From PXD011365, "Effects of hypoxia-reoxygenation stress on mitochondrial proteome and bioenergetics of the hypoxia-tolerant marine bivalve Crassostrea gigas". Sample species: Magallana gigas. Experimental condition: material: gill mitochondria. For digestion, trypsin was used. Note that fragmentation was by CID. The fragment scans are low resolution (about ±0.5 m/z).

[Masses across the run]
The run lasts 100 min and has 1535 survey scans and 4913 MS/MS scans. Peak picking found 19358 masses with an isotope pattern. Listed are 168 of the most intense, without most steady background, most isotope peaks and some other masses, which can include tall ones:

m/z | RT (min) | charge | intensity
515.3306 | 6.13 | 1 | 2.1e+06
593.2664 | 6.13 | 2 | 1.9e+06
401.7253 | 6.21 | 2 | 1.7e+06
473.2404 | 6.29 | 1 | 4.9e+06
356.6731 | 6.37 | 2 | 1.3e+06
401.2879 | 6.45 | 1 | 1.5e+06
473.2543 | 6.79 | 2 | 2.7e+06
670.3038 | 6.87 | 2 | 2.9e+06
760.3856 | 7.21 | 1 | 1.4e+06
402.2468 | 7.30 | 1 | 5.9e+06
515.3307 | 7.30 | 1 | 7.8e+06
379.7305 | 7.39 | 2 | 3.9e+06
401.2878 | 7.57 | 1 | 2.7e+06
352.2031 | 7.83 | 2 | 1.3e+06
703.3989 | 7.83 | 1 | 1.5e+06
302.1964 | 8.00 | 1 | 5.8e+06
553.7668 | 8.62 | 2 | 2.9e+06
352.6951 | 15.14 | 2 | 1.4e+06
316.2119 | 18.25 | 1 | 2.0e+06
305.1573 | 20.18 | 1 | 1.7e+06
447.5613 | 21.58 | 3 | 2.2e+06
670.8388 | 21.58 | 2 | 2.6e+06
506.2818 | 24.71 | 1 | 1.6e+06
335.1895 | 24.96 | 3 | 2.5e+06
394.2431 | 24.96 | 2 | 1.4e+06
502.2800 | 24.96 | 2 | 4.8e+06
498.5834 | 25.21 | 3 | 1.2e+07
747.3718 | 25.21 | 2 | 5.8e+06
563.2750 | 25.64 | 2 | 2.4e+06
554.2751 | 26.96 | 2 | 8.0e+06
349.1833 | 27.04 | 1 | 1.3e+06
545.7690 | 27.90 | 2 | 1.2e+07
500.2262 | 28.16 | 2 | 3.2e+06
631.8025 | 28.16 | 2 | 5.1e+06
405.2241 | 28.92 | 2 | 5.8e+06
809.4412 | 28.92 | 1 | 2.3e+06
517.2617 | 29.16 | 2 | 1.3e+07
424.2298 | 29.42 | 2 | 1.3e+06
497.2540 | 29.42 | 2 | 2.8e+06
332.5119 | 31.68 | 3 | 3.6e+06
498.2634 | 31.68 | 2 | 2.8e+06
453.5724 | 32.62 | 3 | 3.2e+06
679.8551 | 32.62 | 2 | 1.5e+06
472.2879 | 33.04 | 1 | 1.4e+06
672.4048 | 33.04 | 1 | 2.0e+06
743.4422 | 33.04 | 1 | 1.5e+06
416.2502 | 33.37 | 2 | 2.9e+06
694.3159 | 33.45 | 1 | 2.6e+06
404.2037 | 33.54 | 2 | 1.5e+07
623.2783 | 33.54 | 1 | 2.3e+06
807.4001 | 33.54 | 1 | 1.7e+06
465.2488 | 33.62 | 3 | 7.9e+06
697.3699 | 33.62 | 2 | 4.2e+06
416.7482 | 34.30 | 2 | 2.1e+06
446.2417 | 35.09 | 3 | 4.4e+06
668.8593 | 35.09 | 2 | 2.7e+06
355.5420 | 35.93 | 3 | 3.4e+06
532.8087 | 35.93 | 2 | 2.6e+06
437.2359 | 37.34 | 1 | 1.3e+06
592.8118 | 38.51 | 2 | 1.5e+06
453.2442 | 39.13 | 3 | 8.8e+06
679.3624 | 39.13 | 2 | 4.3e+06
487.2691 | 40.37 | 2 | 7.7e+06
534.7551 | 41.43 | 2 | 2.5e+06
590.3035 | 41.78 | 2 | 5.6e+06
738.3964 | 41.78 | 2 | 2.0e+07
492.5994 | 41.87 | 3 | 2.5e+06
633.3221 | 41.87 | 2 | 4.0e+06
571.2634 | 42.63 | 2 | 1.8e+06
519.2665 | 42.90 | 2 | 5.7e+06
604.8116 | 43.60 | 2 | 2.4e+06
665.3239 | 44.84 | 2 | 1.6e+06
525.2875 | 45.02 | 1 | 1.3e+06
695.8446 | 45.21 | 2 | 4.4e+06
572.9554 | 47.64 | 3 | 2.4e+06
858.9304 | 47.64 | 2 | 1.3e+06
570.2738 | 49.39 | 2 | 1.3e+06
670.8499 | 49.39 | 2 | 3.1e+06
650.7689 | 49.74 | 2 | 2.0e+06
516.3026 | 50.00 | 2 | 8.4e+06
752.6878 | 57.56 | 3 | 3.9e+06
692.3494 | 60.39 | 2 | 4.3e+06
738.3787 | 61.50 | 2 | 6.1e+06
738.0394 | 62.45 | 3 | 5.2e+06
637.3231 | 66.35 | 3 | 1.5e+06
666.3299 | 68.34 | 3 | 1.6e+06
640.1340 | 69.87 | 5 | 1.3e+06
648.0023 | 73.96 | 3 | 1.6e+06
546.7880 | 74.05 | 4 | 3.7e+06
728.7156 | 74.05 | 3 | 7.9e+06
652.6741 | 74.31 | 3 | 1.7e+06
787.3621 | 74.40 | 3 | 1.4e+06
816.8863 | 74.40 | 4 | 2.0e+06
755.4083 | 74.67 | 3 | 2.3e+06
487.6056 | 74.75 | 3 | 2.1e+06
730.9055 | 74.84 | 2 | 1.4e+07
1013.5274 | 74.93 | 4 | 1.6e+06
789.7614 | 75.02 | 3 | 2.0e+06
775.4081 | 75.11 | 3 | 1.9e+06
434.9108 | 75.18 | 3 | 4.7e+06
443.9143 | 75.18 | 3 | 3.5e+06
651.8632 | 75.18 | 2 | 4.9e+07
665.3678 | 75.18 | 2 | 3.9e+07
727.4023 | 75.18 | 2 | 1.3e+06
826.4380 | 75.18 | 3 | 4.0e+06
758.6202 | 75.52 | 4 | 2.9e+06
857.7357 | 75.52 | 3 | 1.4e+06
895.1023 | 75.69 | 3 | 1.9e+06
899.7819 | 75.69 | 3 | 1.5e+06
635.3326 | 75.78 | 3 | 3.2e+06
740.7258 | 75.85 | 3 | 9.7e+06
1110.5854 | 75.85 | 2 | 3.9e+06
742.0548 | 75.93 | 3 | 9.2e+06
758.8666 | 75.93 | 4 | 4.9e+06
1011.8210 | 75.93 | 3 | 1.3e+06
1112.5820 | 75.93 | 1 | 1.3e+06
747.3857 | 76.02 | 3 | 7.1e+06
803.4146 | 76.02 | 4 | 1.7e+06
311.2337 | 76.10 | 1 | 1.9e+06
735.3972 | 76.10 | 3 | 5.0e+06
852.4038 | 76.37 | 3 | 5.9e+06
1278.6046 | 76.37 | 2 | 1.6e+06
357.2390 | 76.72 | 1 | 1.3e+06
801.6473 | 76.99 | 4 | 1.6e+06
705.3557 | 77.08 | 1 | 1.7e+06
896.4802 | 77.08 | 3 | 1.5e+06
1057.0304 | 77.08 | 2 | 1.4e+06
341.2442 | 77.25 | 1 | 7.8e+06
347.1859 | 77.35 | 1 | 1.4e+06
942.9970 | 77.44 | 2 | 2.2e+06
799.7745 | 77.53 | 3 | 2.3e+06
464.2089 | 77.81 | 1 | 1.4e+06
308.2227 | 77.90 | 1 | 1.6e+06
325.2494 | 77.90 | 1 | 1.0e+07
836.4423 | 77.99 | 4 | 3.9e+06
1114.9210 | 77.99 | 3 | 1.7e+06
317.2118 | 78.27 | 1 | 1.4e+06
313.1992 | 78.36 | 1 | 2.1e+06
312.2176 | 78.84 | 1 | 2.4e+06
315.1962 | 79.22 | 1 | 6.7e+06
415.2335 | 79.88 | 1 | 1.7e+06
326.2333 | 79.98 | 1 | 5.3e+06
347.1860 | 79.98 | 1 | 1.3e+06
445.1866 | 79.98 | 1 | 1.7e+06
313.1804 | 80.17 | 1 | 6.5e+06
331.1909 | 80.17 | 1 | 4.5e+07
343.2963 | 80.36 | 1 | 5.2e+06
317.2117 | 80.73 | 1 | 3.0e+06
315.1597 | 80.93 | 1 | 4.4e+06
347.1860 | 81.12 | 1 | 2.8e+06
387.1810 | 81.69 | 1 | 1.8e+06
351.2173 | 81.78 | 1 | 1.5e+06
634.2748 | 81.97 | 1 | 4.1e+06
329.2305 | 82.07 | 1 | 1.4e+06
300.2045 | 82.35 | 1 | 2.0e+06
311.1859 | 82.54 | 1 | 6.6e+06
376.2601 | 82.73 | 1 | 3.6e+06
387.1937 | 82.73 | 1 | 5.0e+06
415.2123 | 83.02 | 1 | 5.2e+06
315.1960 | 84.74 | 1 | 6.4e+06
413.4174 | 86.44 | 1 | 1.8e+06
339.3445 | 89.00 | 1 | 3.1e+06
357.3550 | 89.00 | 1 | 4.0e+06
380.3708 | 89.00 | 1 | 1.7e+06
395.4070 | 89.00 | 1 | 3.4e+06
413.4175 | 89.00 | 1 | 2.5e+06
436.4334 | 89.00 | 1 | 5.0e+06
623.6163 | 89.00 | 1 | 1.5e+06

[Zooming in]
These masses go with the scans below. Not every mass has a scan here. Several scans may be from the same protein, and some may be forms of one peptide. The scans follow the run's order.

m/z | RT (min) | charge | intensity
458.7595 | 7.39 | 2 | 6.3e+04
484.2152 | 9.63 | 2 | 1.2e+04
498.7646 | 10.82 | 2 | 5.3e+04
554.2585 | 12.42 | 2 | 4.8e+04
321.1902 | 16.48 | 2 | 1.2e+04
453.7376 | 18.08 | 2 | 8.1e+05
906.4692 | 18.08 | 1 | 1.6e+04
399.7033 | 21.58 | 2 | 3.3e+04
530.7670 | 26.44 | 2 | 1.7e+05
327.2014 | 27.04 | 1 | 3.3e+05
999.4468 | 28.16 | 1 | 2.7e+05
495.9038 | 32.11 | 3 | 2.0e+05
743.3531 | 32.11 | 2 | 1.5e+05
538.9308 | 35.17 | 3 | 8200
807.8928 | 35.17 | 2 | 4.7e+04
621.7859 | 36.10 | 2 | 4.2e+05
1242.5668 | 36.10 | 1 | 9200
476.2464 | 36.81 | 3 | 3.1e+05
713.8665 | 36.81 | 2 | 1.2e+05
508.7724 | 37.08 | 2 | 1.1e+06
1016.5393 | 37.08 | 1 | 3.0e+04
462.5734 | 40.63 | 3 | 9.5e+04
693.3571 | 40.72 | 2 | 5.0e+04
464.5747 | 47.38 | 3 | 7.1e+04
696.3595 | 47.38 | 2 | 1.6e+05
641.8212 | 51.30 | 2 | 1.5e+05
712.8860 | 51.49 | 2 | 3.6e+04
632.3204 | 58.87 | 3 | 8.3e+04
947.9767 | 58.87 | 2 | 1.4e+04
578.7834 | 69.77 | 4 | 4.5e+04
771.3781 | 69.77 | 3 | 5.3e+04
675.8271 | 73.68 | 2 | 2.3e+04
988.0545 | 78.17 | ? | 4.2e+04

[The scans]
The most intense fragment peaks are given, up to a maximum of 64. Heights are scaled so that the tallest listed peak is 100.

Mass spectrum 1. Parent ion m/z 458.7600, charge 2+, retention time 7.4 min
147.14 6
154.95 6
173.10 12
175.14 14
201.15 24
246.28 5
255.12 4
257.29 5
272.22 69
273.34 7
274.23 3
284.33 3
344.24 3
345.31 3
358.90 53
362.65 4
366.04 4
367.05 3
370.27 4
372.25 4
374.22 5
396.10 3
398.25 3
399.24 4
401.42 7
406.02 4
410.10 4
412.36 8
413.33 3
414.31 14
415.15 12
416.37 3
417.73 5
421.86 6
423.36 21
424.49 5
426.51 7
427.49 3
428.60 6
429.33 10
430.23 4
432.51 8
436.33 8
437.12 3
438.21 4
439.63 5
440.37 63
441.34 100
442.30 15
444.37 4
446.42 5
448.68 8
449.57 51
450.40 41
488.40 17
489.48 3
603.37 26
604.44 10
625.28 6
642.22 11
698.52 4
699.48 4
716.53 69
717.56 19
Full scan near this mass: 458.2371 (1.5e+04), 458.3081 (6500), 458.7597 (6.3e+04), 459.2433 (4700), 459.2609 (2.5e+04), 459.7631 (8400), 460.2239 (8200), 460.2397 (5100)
Marked peaks: {"147.14": "y1", "173.10": "a2", "201.15": "b2", "257.29": "y2-H2O", "358.90": "y6 2+", "414.31": "y7-H2O 2+", "423.36": "y7 2+", "429.33": "b4", "449.57": "precursor-H2O 2+", "488.40": "y4", "489.48": "y4 isotope", "603.37": "y5", "604.44": "y5 isotope", "625.28": "b6-NH3", "642.22": "b6", "698.52": "y6-H2O", "699.48": "y6-NH3", "716.53": "y6", "717.56": "y6 isotope"}
Peptide matches:
1) AEIDNVKK (0.98)
Source protein: Keratin, type II cytoskeletal 5 (KRT5, P13647, Homo sapiens) (or a close relative), a common contaminant

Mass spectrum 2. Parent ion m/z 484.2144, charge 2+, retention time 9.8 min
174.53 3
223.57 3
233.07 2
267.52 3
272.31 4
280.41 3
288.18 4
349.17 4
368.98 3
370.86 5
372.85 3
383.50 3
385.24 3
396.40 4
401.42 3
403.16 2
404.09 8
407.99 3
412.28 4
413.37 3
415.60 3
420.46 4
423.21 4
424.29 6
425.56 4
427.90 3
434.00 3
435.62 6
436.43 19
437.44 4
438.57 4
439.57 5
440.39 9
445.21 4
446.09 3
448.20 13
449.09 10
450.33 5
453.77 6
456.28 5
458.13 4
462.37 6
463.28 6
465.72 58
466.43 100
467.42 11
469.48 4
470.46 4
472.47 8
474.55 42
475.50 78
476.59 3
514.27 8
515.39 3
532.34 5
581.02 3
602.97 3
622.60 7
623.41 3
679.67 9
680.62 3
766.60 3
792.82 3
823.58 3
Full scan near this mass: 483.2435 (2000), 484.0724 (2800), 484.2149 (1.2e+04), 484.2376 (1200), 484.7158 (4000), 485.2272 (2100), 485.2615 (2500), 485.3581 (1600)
Marked peaks: no assignments
Peptide matches: no reliable match

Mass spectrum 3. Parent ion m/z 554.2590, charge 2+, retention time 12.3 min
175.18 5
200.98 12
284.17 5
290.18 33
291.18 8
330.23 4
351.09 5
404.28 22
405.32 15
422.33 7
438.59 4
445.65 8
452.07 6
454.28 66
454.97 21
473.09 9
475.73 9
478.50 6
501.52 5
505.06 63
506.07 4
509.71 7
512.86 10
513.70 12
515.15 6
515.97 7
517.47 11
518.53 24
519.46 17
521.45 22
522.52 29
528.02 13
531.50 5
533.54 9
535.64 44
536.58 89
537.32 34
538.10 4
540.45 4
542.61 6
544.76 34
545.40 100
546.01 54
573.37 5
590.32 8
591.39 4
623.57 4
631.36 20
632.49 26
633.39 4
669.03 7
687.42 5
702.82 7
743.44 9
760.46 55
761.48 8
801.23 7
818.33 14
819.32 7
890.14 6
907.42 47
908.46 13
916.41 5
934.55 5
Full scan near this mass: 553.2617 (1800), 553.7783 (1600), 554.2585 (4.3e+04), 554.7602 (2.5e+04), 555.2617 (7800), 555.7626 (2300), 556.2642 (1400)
Marked peaks: no assignments
Peptide matches: not identified

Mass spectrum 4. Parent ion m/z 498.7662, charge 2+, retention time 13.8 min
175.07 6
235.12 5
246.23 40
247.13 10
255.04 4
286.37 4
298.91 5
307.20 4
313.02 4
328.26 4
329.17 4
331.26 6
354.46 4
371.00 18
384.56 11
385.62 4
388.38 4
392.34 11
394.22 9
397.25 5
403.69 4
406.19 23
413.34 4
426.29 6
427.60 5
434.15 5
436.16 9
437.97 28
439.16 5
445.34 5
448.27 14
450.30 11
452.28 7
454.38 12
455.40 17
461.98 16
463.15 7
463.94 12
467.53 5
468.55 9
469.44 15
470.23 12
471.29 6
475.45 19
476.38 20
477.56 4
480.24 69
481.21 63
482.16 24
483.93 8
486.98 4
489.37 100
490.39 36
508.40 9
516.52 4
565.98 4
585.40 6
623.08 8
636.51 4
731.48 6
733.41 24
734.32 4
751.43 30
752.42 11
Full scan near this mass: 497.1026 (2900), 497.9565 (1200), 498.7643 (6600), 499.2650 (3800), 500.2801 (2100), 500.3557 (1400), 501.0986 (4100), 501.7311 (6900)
Marked peaks: no assignments
Peptide matches: no confident match

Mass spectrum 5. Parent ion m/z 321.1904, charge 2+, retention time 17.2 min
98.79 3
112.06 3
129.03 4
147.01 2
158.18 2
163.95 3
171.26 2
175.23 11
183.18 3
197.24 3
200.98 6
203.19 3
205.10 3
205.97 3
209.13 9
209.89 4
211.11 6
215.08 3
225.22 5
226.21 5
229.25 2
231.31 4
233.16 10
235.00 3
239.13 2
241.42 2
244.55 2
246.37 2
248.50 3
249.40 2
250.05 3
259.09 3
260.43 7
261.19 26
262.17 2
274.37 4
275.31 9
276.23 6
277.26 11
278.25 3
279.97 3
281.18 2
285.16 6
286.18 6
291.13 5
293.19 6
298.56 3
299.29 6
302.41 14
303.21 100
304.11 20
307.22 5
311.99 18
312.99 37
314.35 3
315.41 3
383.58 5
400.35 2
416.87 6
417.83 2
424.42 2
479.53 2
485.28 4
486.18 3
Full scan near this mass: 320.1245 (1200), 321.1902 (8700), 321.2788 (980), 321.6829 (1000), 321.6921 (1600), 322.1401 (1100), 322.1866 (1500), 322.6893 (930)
Marked peaks: no assignments
Peptide matches: unassigned

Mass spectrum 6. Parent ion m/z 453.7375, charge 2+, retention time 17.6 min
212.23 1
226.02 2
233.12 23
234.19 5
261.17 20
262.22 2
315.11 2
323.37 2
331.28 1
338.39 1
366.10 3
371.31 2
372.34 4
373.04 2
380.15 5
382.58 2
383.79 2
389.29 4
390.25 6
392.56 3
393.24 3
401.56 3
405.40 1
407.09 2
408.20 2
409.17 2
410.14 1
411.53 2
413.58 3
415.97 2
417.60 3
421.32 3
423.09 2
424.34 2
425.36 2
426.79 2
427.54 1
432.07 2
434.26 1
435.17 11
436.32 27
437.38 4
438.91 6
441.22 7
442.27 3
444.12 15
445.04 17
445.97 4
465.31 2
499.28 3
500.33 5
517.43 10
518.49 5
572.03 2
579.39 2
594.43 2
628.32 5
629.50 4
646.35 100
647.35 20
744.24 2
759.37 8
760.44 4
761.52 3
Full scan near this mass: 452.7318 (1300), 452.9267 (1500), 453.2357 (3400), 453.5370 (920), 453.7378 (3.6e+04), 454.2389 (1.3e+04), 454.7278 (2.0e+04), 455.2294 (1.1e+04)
Marked peaks: {"233.12": "a2", "261.17": "y2 or b2", "389.29": "y3", "390.25": "b3", "445.04": "precursor-H2O 2+", "499.28": "y4-H2O", "517.43": "y4", "646.35": "y5", "647.35": "y5 isotope", "759.37": "y6", "760.44": "b6"}
Peptide matches:
1) FLEQQNK (0.95)
Source protein: Keratin, type II cytoskeletal 5 (KRT5, P13647, Homo sapiens) (or a close relative), a common contaminant

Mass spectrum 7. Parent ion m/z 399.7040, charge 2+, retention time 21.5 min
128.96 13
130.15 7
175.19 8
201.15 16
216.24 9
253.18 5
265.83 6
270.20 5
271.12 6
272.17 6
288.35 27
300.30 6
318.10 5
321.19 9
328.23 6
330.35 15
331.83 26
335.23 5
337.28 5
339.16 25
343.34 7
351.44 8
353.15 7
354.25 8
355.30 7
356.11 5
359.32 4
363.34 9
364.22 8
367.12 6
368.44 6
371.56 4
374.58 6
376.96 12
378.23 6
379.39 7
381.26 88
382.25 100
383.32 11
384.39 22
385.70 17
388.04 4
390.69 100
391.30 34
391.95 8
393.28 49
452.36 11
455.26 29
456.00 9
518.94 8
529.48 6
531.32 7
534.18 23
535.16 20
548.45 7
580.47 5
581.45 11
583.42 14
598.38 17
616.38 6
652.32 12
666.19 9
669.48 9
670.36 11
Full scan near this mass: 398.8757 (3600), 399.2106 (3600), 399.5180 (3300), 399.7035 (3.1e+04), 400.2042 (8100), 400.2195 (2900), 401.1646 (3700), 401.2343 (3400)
Marked peaks: no assignments
Peptide matches: no confident match

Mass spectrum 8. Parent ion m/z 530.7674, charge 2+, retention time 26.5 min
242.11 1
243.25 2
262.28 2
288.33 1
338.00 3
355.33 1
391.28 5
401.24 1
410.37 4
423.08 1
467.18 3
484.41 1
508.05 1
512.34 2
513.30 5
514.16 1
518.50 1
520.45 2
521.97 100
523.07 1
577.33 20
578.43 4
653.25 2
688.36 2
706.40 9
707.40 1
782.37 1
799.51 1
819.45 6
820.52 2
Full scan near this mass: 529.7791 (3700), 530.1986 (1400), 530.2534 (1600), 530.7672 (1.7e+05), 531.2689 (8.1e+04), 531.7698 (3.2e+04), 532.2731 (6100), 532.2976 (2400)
Marked peaks: {"262.28": "y2", "391.28": "y3", "410.37": "y7 2+", "484.41": "b4", "513.30": "a5", "520.45": "y4", "521.97": "precursor-H2O 2+", "577.33": "y5", "578.43": "y5 isotope", "706.40": "y6", "707.40": "y6 isotope", "799.51": "b7", "819.45": "y7", "820.52": "y7 isotope"}
Peptide matches:
1) QLLEGEESR (0.99)

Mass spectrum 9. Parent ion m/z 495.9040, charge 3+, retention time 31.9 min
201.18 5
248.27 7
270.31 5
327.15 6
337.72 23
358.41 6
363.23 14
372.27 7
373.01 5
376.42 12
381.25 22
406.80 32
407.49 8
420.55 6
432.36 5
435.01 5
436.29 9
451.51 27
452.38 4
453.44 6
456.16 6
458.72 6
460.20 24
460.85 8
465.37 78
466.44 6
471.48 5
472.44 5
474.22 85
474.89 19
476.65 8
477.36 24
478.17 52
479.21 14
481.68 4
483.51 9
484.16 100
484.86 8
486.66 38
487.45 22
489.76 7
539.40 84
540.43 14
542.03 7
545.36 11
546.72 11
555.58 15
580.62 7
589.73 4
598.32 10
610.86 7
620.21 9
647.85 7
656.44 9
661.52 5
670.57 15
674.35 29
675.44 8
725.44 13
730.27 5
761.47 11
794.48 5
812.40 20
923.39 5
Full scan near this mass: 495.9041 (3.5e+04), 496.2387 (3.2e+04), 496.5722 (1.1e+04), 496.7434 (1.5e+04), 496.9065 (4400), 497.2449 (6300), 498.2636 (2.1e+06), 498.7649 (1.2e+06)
Marked peaks: {"248.27": "y2", "270.31": "y4 2+", "337.72": "b6 2+", "363.23": "y5 2+", "376.42": "y3", "381.25": "b7 2+", "406.80": "y6 2+", "465.37": "b8-H2O 2+", "471.48": "y7 2+", "474.22": "b4 or b8 2+", "539.40": "y4", "540.43": "y4 isotope", "545.36": "b5", "620.21": "b10 2+", "670.57": "b11 2+", "674.35": "b6", "675.44": "b6 isotope", "725.44": "y5", "761.47": "b7", "794.48": "y6-H2O", "812.40": "y6"}
Peptide matches:
1) SRTEAESWYQTK (0.98)
Source protein: Keratin, type II cytoskeletal 5 (KRT5, P13647, Homo sapiens) (or a close relative), a common contaminant

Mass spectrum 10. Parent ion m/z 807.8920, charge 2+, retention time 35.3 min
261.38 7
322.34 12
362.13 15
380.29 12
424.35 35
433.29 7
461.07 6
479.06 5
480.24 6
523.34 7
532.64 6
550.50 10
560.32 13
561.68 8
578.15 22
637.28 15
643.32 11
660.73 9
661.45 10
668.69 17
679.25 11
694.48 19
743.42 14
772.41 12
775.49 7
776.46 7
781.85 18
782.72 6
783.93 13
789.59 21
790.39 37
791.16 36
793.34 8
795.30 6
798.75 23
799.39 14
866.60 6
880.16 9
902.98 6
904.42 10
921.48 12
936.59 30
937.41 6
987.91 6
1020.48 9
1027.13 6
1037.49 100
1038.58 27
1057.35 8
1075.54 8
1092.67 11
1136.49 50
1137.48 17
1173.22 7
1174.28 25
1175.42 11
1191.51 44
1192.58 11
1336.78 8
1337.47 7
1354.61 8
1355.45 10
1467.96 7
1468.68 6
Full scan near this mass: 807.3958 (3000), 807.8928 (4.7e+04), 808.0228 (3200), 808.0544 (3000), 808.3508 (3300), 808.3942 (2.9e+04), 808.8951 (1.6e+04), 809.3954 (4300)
Marked peaks: {"362.13": "b3-H2O", "380.29": "b3", "424.35": "y3", "461.07": "b4-H2O", "479.06": "b4", "523.34": "y4", "560.32": "b5-H2O", "578.15": "b5", "637.28": "y5", "661.45": "b6-H2O", "679.25": "b6", "694.48": "y6", "775.49": "b7-H2O", "776.46": "b7-NH3", "793.34": "b7", "798.75": "precursor-H2O 2+", "904.42": "b8-NH3", "921.48": "b8", "936.59": "y8", "937.41": "y8 isotope", "1020.48": "y9-NH3", "1037.49": "y9", "1038.58": "y9 isotope", "1075.54": "b10-NH3", "1092.67": "b10", "1136.49": "y10", "1137.48": "y10 isotope", "1191.51": "b11", "1192.58": "b11 isotope", "1337.47": "b12-NH3", "1354.61": "b12", "1468.68": "b13"}
Peptide matches:
1) YDTVVTNQGNVYNK (0.99)
Source protein: a variant or close relative of Complement C1q-like protein 4 (CGI_10011342, K1QVI2, Magallana gigas)

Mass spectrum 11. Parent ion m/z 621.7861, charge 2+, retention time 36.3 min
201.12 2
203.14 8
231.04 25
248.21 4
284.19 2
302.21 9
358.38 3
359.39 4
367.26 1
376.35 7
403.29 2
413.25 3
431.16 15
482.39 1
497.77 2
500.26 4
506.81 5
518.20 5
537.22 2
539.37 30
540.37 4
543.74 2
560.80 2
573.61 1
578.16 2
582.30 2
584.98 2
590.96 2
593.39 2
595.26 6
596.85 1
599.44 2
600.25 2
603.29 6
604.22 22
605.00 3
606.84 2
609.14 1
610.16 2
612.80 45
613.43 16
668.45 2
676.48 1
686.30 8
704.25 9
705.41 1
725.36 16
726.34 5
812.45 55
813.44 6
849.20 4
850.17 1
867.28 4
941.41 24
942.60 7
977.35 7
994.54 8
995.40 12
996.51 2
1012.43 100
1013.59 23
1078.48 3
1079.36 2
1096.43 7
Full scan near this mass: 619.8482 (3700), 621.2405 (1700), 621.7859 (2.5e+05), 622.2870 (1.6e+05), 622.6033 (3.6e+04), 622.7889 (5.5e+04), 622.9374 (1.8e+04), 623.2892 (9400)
Against scan 9, the neutral mass is about 243.13 Da lighter. The peaks in common include that scan's y2, y3, y4, y5 and y6. Moved by the same mass: scan 9's b5 to 302.21 (b3 here), b6 to 431.16 (b4 here), b7 to 518.20 (b5 here).
Marked peaks: {"203.14": "a2", "231.04": "b2", "248.21": "y2", "284.19": "b3-H2O", "302.21": "b3", "376.35": "y3", "403.29": "a4", "413.25": "b4-H2O", "431.16": "b4", "500.26": "b5-H2O", "506.81": "y8 2+", "518.20": "b5", "539.37": "y4", "540.37": "y4 isotope", "612.80": "precursor-H2O 2+", "686.30": "b6-H2O", "704.25": "b6", "705.41": "b6 isotope", "725.36": "y5", "726.34": "y5 isotope", "812.45": "y6", "813.44": "y6 isotope", "867.28": "b7", "941.41": "y7", "942.60": "y7 isotope", "977.35": "b8-H2O", "994.54": "y8-H2O", "995.40": "b8", "996.51": "b8 isotope", "1012.43": "y8", "1013.59": "y8 isotope", "1078.48": "b9-H2O", "1096.43": "b9"}
Peptide matches:
1) TEAESWYQTK (0.99)
Source protein: Keratin, type II cytoskeletal 5 (KRT5, P13647, Homo sapiens) (or a close relative), a common contaminant

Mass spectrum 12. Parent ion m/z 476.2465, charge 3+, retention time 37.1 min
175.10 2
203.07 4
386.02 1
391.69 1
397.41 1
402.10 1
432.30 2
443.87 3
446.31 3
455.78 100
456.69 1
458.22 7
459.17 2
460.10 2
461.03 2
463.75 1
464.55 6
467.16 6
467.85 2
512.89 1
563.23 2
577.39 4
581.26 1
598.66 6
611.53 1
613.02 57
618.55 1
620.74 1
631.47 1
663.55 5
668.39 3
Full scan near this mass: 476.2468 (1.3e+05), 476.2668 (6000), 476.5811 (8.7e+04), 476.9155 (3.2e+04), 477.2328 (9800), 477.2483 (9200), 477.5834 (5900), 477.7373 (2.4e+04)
Marked peaks: {"175.10": "a2", "203.07": "b2", "455.78": "y7 2+", "613.02": "y10 2+", "663.55": "y11 2+"}
Peptide matches:
1) TTAENEFVM(+15.99)LKK (0.90)
Source protein: Keratin, type II cytoskeletal 5 (KRT5, P13647, Homo sapiens) (or a close relative), a common contaminant

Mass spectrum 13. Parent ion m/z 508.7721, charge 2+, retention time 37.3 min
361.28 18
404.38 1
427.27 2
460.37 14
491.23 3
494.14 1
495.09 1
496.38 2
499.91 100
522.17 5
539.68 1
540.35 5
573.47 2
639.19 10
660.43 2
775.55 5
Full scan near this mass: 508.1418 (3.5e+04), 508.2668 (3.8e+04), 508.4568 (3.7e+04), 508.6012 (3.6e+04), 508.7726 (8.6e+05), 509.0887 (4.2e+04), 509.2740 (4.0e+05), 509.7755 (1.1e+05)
Marked peaks: {"361.28": "y3", "427.27": "b4-NH3", "460.37": "y4", "499.91": "precursor-H2O 2+", "540.35": "b5-NH3", "573.47": "y5", "660.43": "y6", "775.55": "y7"}
Peptide matches:
1) QLDSIVGER (0.95)
Source protein: Keratin, type II cytoskeletal 5 (KRT5, P13647, Homo sapiens) (or a close relative), a common contaminant

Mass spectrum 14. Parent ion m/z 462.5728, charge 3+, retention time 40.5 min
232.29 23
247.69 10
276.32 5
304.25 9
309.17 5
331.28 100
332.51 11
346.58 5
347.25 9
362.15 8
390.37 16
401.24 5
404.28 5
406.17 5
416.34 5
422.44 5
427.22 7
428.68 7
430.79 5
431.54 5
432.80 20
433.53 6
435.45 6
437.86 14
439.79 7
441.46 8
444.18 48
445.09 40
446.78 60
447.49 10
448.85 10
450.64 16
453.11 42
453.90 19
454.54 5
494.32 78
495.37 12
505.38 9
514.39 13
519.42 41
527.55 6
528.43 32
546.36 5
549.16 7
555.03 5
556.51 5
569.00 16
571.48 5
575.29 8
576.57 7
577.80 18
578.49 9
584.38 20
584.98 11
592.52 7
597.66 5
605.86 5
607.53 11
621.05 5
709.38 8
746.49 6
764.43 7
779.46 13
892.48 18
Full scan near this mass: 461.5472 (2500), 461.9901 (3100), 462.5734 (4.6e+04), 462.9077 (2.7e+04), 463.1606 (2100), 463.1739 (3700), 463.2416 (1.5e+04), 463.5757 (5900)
Marked peaks: {"232.29": "y2", "247.69": "y4 2+", "304.25": "y5 2+", "331.28": "y3", "347.25": "b3", "362.15": "y6 2+", "390.37": "b7 2+", "437.86": "b8-H2O 2+", "446.78": "b8 2+", "494.32": "y4", "495.37": "y4 isotope", "519.42": "b9-H2O 2+", "528.43": "b9 2+", "546.36": "b5-NH3", "569.00": "b10-H2O 2+", "577.80": "b10 2+", "584.38": "y10 2+", "607.53": "y5", "779.46": "b7", "892.48": "b8"}
Peptide matches:
1) AFKTDTDLYVGR (0.99)
Source protein: DM9-containing protein-2CgDM9CP-2 (A0A2L2BH67, Magallana gigas)

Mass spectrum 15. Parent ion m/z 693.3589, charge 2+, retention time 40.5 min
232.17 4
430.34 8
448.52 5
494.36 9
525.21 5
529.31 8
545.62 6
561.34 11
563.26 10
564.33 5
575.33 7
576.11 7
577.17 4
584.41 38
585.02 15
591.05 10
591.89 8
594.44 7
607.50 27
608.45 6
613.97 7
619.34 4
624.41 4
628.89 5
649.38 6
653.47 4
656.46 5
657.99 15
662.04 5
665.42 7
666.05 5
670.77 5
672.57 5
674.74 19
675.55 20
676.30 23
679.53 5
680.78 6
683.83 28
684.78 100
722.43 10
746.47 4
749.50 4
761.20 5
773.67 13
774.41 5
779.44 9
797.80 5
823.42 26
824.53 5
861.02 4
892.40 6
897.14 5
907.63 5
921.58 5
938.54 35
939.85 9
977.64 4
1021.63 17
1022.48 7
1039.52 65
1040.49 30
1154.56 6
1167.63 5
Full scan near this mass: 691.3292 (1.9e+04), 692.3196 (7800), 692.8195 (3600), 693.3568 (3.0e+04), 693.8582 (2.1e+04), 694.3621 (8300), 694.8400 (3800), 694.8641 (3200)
Same neutral mass as scan 14, at another charge and at about the same time. Shared peaks include scan 14's b7, b8, y2, y4, y5 and y10 2+.
Marked peaks: {"232.17": "y2", "430.34": "b4-H2O", "494.36": "y4", "563.26": "b5", "564.33": "b5 isotope", "584.41": "y10 2+", "607.50": "y5", "608.45": "y5 isotope", "657.99": "y11 2+", "684.78": "precursor-H2O 2+", "722.43": "y6", "779.44": "b7", "823.42": "y7", "824.53": "y7 isotope", "892.40": "b8", "921.58": "y8-NH3", "938.54": "y8", "1021.63": "y9-H2O", "1039.52": "y9", "1040.49": "y9 isotope", "1154.56": "b10", "1167.63": "y10"}
Peptide matches:
1) AFKTDTDLYVGR (0.99)
Source protein: DM9-containing protein-2CgDM9CP-2 (A0A2L2BH67, Magallana gigas)

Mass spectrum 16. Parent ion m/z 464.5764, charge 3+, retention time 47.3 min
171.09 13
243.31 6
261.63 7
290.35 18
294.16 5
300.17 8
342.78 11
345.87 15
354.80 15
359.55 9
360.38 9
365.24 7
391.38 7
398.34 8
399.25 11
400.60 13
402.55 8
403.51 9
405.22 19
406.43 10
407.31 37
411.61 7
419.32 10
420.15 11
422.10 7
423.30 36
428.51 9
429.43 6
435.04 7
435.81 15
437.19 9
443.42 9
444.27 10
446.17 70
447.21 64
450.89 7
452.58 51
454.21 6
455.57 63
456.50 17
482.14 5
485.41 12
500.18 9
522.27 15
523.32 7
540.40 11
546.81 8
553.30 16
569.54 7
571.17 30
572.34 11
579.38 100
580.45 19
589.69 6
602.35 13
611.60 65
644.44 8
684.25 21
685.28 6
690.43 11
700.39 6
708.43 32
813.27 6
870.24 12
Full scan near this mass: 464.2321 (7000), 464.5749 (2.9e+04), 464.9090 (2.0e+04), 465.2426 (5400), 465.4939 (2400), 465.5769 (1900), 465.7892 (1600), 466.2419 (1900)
Marked peaks: {"171.09": "b2", "261.63": "y4 2+", "290.35": "y5 2+", "294.16": "y2", "300.17": "b3", "342.78": "b7 2+", "354.80": "y6 2+", "398.34": "b8-H2O 2+", "399.25": "b4", "405.22": "y3-H2O", "407.31": "b8 2+", "423.30": "y3", "435.81": "b9 2+", "485.41": "b10 2+", "500.18": "b5", "522.27": "y4", "523.32": "y4 isotope", "546.81": "y10 2+", "553.30": "b6-H2O", "571.17": "b6", "572.34": "b6 isotope", "579.38": "y5", "580.45": "y5 isotope", "611.60": "y11 2+", "684.25": "b7", "685.28": "b7 isotope", "708.43": "y6", "813.27": "b8"}
Peptide matches:
1) AVEVTALEGVEM(+15.99)K (0.99)
Source protein: ATP synthase-coupling factor 6, mitochondrial (A0A8W8L2N3, Magallana gigas)

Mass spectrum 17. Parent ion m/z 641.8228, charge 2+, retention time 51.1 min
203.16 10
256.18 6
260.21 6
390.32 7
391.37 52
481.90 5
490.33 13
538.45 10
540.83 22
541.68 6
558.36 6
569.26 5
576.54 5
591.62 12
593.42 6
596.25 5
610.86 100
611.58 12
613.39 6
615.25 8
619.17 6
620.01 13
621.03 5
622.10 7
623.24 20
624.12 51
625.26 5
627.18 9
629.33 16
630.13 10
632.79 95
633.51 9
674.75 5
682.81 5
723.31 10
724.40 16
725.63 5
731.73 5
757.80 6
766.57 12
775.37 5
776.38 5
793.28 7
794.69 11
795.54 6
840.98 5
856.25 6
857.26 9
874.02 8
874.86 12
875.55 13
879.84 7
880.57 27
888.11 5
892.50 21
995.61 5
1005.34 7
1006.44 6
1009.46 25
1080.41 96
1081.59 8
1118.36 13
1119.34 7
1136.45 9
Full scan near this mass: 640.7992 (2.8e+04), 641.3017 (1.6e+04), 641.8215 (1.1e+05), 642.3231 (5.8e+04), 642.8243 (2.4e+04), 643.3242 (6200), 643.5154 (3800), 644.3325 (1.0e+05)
Relative to scan 12, the neutral mass is about 144.09 Da lighter. The peaks in common include that scan's b2. Shifted by that mass, divided by the ion's charge: that scan's y10 2+ to 540.83 (y9 2+ here), y11 2+ to 591.62 (y10 2+ here).
Marked peaks: {"203.16": "b2", "256.18": "b3-H2O", "260.21": "y2", "391.37": "y3", "490.33": "y4", "540.83": "y9 2+", "591.62": "y10 2+", "629.33": "b6-NH3", "632.79": "precursor-H2O 2+", "766.57": "y6", "775.37": "b7-H2O", "776.38": "b7-NH3", "793.28": "b7", "875.55": "b8-NH3", "880.57": "y7", "892.50": "b8", "995.61": "a9", "1009.46": "y8", "1080.41": "y9", "1081.59": "y9 isotope", "1136.45": "b10"}
Peptide matches:
1) TTAENEFVMLK (0.99)
Source protein: Keratin, type II cytoskeletal 5 (KRT5, P13647, Homo sapiens) (or a close relative), a common contaminant

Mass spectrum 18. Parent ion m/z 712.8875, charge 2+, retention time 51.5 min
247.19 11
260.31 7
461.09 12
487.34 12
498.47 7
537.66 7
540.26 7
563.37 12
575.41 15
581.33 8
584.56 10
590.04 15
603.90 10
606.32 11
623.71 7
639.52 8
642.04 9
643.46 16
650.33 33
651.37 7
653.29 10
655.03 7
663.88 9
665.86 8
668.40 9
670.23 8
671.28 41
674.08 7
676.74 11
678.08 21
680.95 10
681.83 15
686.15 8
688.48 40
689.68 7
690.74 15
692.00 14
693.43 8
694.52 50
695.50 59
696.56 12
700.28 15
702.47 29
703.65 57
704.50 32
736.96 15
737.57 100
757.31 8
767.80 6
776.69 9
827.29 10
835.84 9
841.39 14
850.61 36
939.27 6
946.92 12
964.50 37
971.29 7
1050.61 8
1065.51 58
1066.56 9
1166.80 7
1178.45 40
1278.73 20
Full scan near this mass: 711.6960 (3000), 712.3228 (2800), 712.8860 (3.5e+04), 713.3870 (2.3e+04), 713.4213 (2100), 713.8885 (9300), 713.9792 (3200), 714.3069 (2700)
Marked peaks: {"247.19": "b2", "260.31": "y2", "461.09": "b4", "563.37": "y5", "575.41": "b5", "590.04": "y11 2+", "650.33": "y6", "651.37": "y6 isotope", "670.23": "b6-H2O", "688.48": "b6", "689.68": "b6 isotope", "703.65": "precursor-H2O 2+", "737.57": "y7", "850.61": "y8", "964.50": "y9", "1050.61": "b10", "1065.51": "y10", "1066.56": "y10 isotope", "1178.45": "y11", "1278.73": "b12"}
Peptide matches:
1) VFITNISSSTDIK (0.99)
Source protein: SH3 domain-binding glutamic acid-rich-like protein (A0A8W8J2U6, Magallana gigas)

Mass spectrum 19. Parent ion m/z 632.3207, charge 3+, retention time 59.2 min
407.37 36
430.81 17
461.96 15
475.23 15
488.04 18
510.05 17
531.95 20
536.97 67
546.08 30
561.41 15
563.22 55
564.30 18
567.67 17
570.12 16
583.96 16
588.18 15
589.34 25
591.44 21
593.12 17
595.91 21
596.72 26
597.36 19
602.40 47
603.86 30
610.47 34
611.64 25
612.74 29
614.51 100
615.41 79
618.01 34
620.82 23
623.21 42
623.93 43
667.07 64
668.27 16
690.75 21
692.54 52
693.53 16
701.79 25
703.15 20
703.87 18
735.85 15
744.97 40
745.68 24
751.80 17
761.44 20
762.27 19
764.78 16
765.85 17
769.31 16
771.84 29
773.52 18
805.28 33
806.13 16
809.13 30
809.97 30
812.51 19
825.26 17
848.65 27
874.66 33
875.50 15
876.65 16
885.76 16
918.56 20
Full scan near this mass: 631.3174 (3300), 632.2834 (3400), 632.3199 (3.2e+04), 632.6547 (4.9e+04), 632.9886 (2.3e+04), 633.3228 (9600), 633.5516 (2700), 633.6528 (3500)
Marked peaks: {"407.37": "y3", "546.08": "b10 2+", "563.22": "y5", "564.30": "y5 isotope", "591.44": "b5", "602.40": "b11 2+", "667.07": "b12 2+", "692.54": "y6", "693.53": "y6 isotope", "744.97": "b14 2+", "805.28": "y7", "806.13": "y7 isotope", "874.66": "y16 2+", "918.56": "b8"}
Peptide matches:
1) FEDKAVEVTALEGVEMK (0.99)
Source protein: ATP synthase-coupling factor 6, mitochondrial (A0A8W8L2N3, Magallana gigas)

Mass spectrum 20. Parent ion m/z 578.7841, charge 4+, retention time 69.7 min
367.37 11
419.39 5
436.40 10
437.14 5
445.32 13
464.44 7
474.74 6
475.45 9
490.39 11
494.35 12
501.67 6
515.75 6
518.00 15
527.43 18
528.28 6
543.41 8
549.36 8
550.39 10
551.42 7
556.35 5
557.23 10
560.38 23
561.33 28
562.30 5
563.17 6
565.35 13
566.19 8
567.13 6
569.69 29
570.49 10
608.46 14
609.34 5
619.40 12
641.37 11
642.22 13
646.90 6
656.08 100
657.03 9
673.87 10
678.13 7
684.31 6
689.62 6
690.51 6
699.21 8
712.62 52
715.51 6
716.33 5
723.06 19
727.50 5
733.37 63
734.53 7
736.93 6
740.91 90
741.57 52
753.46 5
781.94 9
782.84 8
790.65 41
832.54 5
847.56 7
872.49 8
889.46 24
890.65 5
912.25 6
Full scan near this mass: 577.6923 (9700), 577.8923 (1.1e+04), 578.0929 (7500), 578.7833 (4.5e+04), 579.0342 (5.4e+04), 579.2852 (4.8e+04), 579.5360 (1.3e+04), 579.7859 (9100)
Marked peaks: {"367.37": "y6 2+", "445.32": "y8 2+", "475.45": "b11 3+", "490.39": "y4", "518.00": "b8 2+", "527.43": "b13 3+", "619.40": "y5", "642.22": "b16 3+", "656.08": "b10 2+", "712.62": "b11 2+", "733.37": "y6", "734.53": "y6 isotope", "740.91": "b12 2+", "790.65": "b13 2+", "832.54": "y7", "847.56": "b14 2+", "889.46": "y8", "890.65": "y8 isotope"}
Peptide matches:
1) DKHVDEYFEFIGVNETLEK (0.99)
Source protein: Uncharacterized protein (A0A8W8NG69, Magallana gigas)

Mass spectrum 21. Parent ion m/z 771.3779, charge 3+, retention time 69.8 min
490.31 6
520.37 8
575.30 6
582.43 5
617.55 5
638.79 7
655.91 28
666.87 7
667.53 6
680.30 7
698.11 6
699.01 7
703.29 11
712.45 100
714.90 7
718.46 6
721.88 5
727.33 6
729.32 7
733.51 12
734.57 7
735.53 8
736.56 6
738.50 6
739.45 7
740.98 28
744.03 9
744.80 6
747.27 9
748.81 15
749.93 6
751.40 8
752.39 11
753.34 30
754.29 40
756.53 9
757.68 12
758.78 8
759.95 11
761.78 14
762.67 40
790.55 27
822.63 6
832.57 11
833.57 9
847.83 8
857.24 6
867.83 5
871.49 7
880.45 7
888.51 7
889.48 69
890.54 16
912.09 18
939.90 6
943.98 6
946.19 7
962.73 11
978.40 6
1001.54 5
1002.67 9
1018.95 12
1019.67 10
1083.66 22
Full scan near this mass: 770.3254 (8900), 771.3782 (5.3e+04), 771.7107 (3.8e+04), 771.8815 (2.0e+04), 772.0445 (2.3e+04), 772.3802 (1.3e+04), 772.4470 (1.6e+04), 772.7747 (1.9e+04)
Same neutral mass as scan 20, at another charge and at about the same time. Shared peaks include scan 20's b11 2+, b12 2+, b13 2+, b14 2+, y4, y6, y7 and y8.
Marked peaks: {"490.31": "y4", "582.43": "b9 2+", "655.91": "b10 2+", "712.45": "b11 2+", "733.51": "y6", "734.57": "y6 isotope", "740.98": "b12 2+", "790.55": "b13 2+", "832.57": "y7", "847.83": "b14 2+", "889.48": "y8", "890.54": "y8 isotope", "912.09": "b15 2+", "962.73": "b16 2+", "1002.67": "y9", "1018.95": "b17 2+", "1083.66": "b18 2+"}
Peptide matches:
1) DKHVDEYFEFIGVNETLEK (0.99)
Source protein: Uncharacterized protein (A0A8W8NG69, Magallana gigas)

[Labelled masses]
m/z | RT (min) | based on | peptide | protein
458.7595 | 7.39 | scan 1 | AEIDNVKK | KRT5 of Homo sapiens (or a close relative), a contaminant
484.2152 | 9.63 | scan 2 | not assigned | -
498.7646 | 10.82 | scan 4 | not assigned | -
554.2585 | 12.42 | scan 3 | not assigned | -
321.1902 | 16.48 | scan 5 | not assigned | -
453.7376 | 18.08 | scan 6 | FLEQQNK | KRT5 of Homo sapiens (or a close relative), a contaminant
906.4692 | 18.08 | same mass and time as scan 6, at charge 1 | FLEQQNK | KRT5 of Homo sapiens (or a close relative), a contaminant
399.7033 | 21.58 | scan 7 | not assigned | -
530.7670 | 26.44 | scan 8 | QLLEGEESR | -
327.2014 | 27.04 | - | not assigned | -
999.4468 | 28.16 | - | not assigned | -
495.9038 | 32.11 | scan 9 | SRTEAESWYQTK | KRT5 of Homo sapiens (or a close relative), a contaminant
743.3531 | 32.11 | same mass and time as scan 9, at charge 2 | SRTEAESWYQTK | KRT5 of Homo sapiens (or a close relative), a contaminant
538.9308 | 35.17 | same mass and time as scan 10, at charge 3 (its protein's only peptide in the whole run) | YDTVVTNQGNVYNK | a variant or close relative of Complement C1q-like protein 4 (K1QVI2) (rests on one peptide)
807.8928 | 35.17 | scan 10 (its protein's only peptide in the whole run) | YDTVVTNQGNVYNK | a variant or close relative of Complement C1q-like protein 4 (K1QVI2) (rests on one peptide)
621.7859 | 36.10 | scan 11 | TEAESWYQTK | KRT5 of Homo sapiens (or a close relative), a contaminant
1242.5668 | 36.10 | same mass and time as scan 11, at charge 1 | TEAESWYQTK | KRT5 of Homo sapiens (or a close relative), a contaminant
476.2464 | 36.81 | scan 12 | TTAENEFVM(+15.99)LKK | KRT5 of Homo sapiens (or a close relative), a contaminant
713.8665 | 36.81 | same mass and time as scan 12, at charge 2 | TTAENEFVM(+15.99)LKK | KRT5 of Homo sapiens (or a close relative), a contaminant
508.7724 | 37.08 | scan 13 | QLDSIVGER | KRT5 of Homo sapiens (or a close relative), a contaminant
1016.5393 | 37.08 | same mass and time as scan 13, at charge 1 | QLDSIVGER | KRT5 of Homo sapiens (or a close relative), a contaminant
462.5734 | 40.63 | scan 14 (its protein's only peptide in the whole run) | AFKTDTDLYVGR | DM9-containing protein-2CgDM9CP-2 (A0A2L2BH67) (rests on one peptide)
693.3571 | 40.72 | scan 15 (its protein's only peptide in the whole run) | AFKTDTDLYVGR | DM9-containing protein-2CgDM9CP-2 (A0A2L2BH67) (rests on one peptide)
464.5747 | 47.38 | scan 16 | AVEVTALEGVEM(+15.99)K | ATP synthase-coupling factor 6, mitochondrial (A0A8W8L2N3)
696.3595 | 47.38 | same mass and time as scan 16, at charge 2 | AVEVTALEGVEM(+15.99)K | ATP synthase-coupling factor 6, mitochondrial (A0A8W8L2N3)
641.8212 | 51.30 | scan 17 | TTAENEFVMLK | KRT5 of Homo sapiens (or a close relative), a contaminant
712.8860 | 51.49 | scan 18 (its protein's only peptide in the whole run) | VFITNISSSTDIK | SH3 domain-binding glutamic acid-rich-like protein (A0A8W8J2U6) (rests on one peptide)
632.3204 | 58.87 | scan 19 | FEDKAVEVTALEGVEMK | ATP synthase-coupling factor 6, mitochondrial (A0A8W8L2N3)
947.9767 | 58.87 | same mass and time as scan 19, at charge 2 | FEDKAVEVTALEGVEMK | ATP synthase-coupling factor 6, mitochondrial (A0A8W8L2N3)
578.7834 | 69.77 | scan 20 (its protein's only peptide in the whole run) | DKHVDEYFEFIGVNETLEK | Uncharacterized protein (A0A8W8NG69) (rests on one peptide)
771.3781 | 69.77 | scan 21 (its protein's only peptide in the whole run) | DKHVDEYFEFIGVNETLEK | Uncharacterized protein (A0A8W8NG69) (rests on one peptide)
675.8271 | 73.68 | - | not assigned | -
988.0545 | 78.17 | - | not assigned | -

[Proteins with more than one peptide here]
- Scans 1, 6, 9, 11, 12, 13 and 17: 7 peptides of Keratin, type II cytoskeletal 5 (KRT5, P13647, Homo sapiens), a common contaminant. These scans cover residues 188-194, 229-237, 266-277, 353-364 and 398-405 of its 590 residues.
- Scans 16 and 19: 2 peptides of ATP synthase-coupling factor 6, mitochondrial (A0A8W8L2N3, Magallana gigas). These scans cover residues 111-127 of its 173 residues.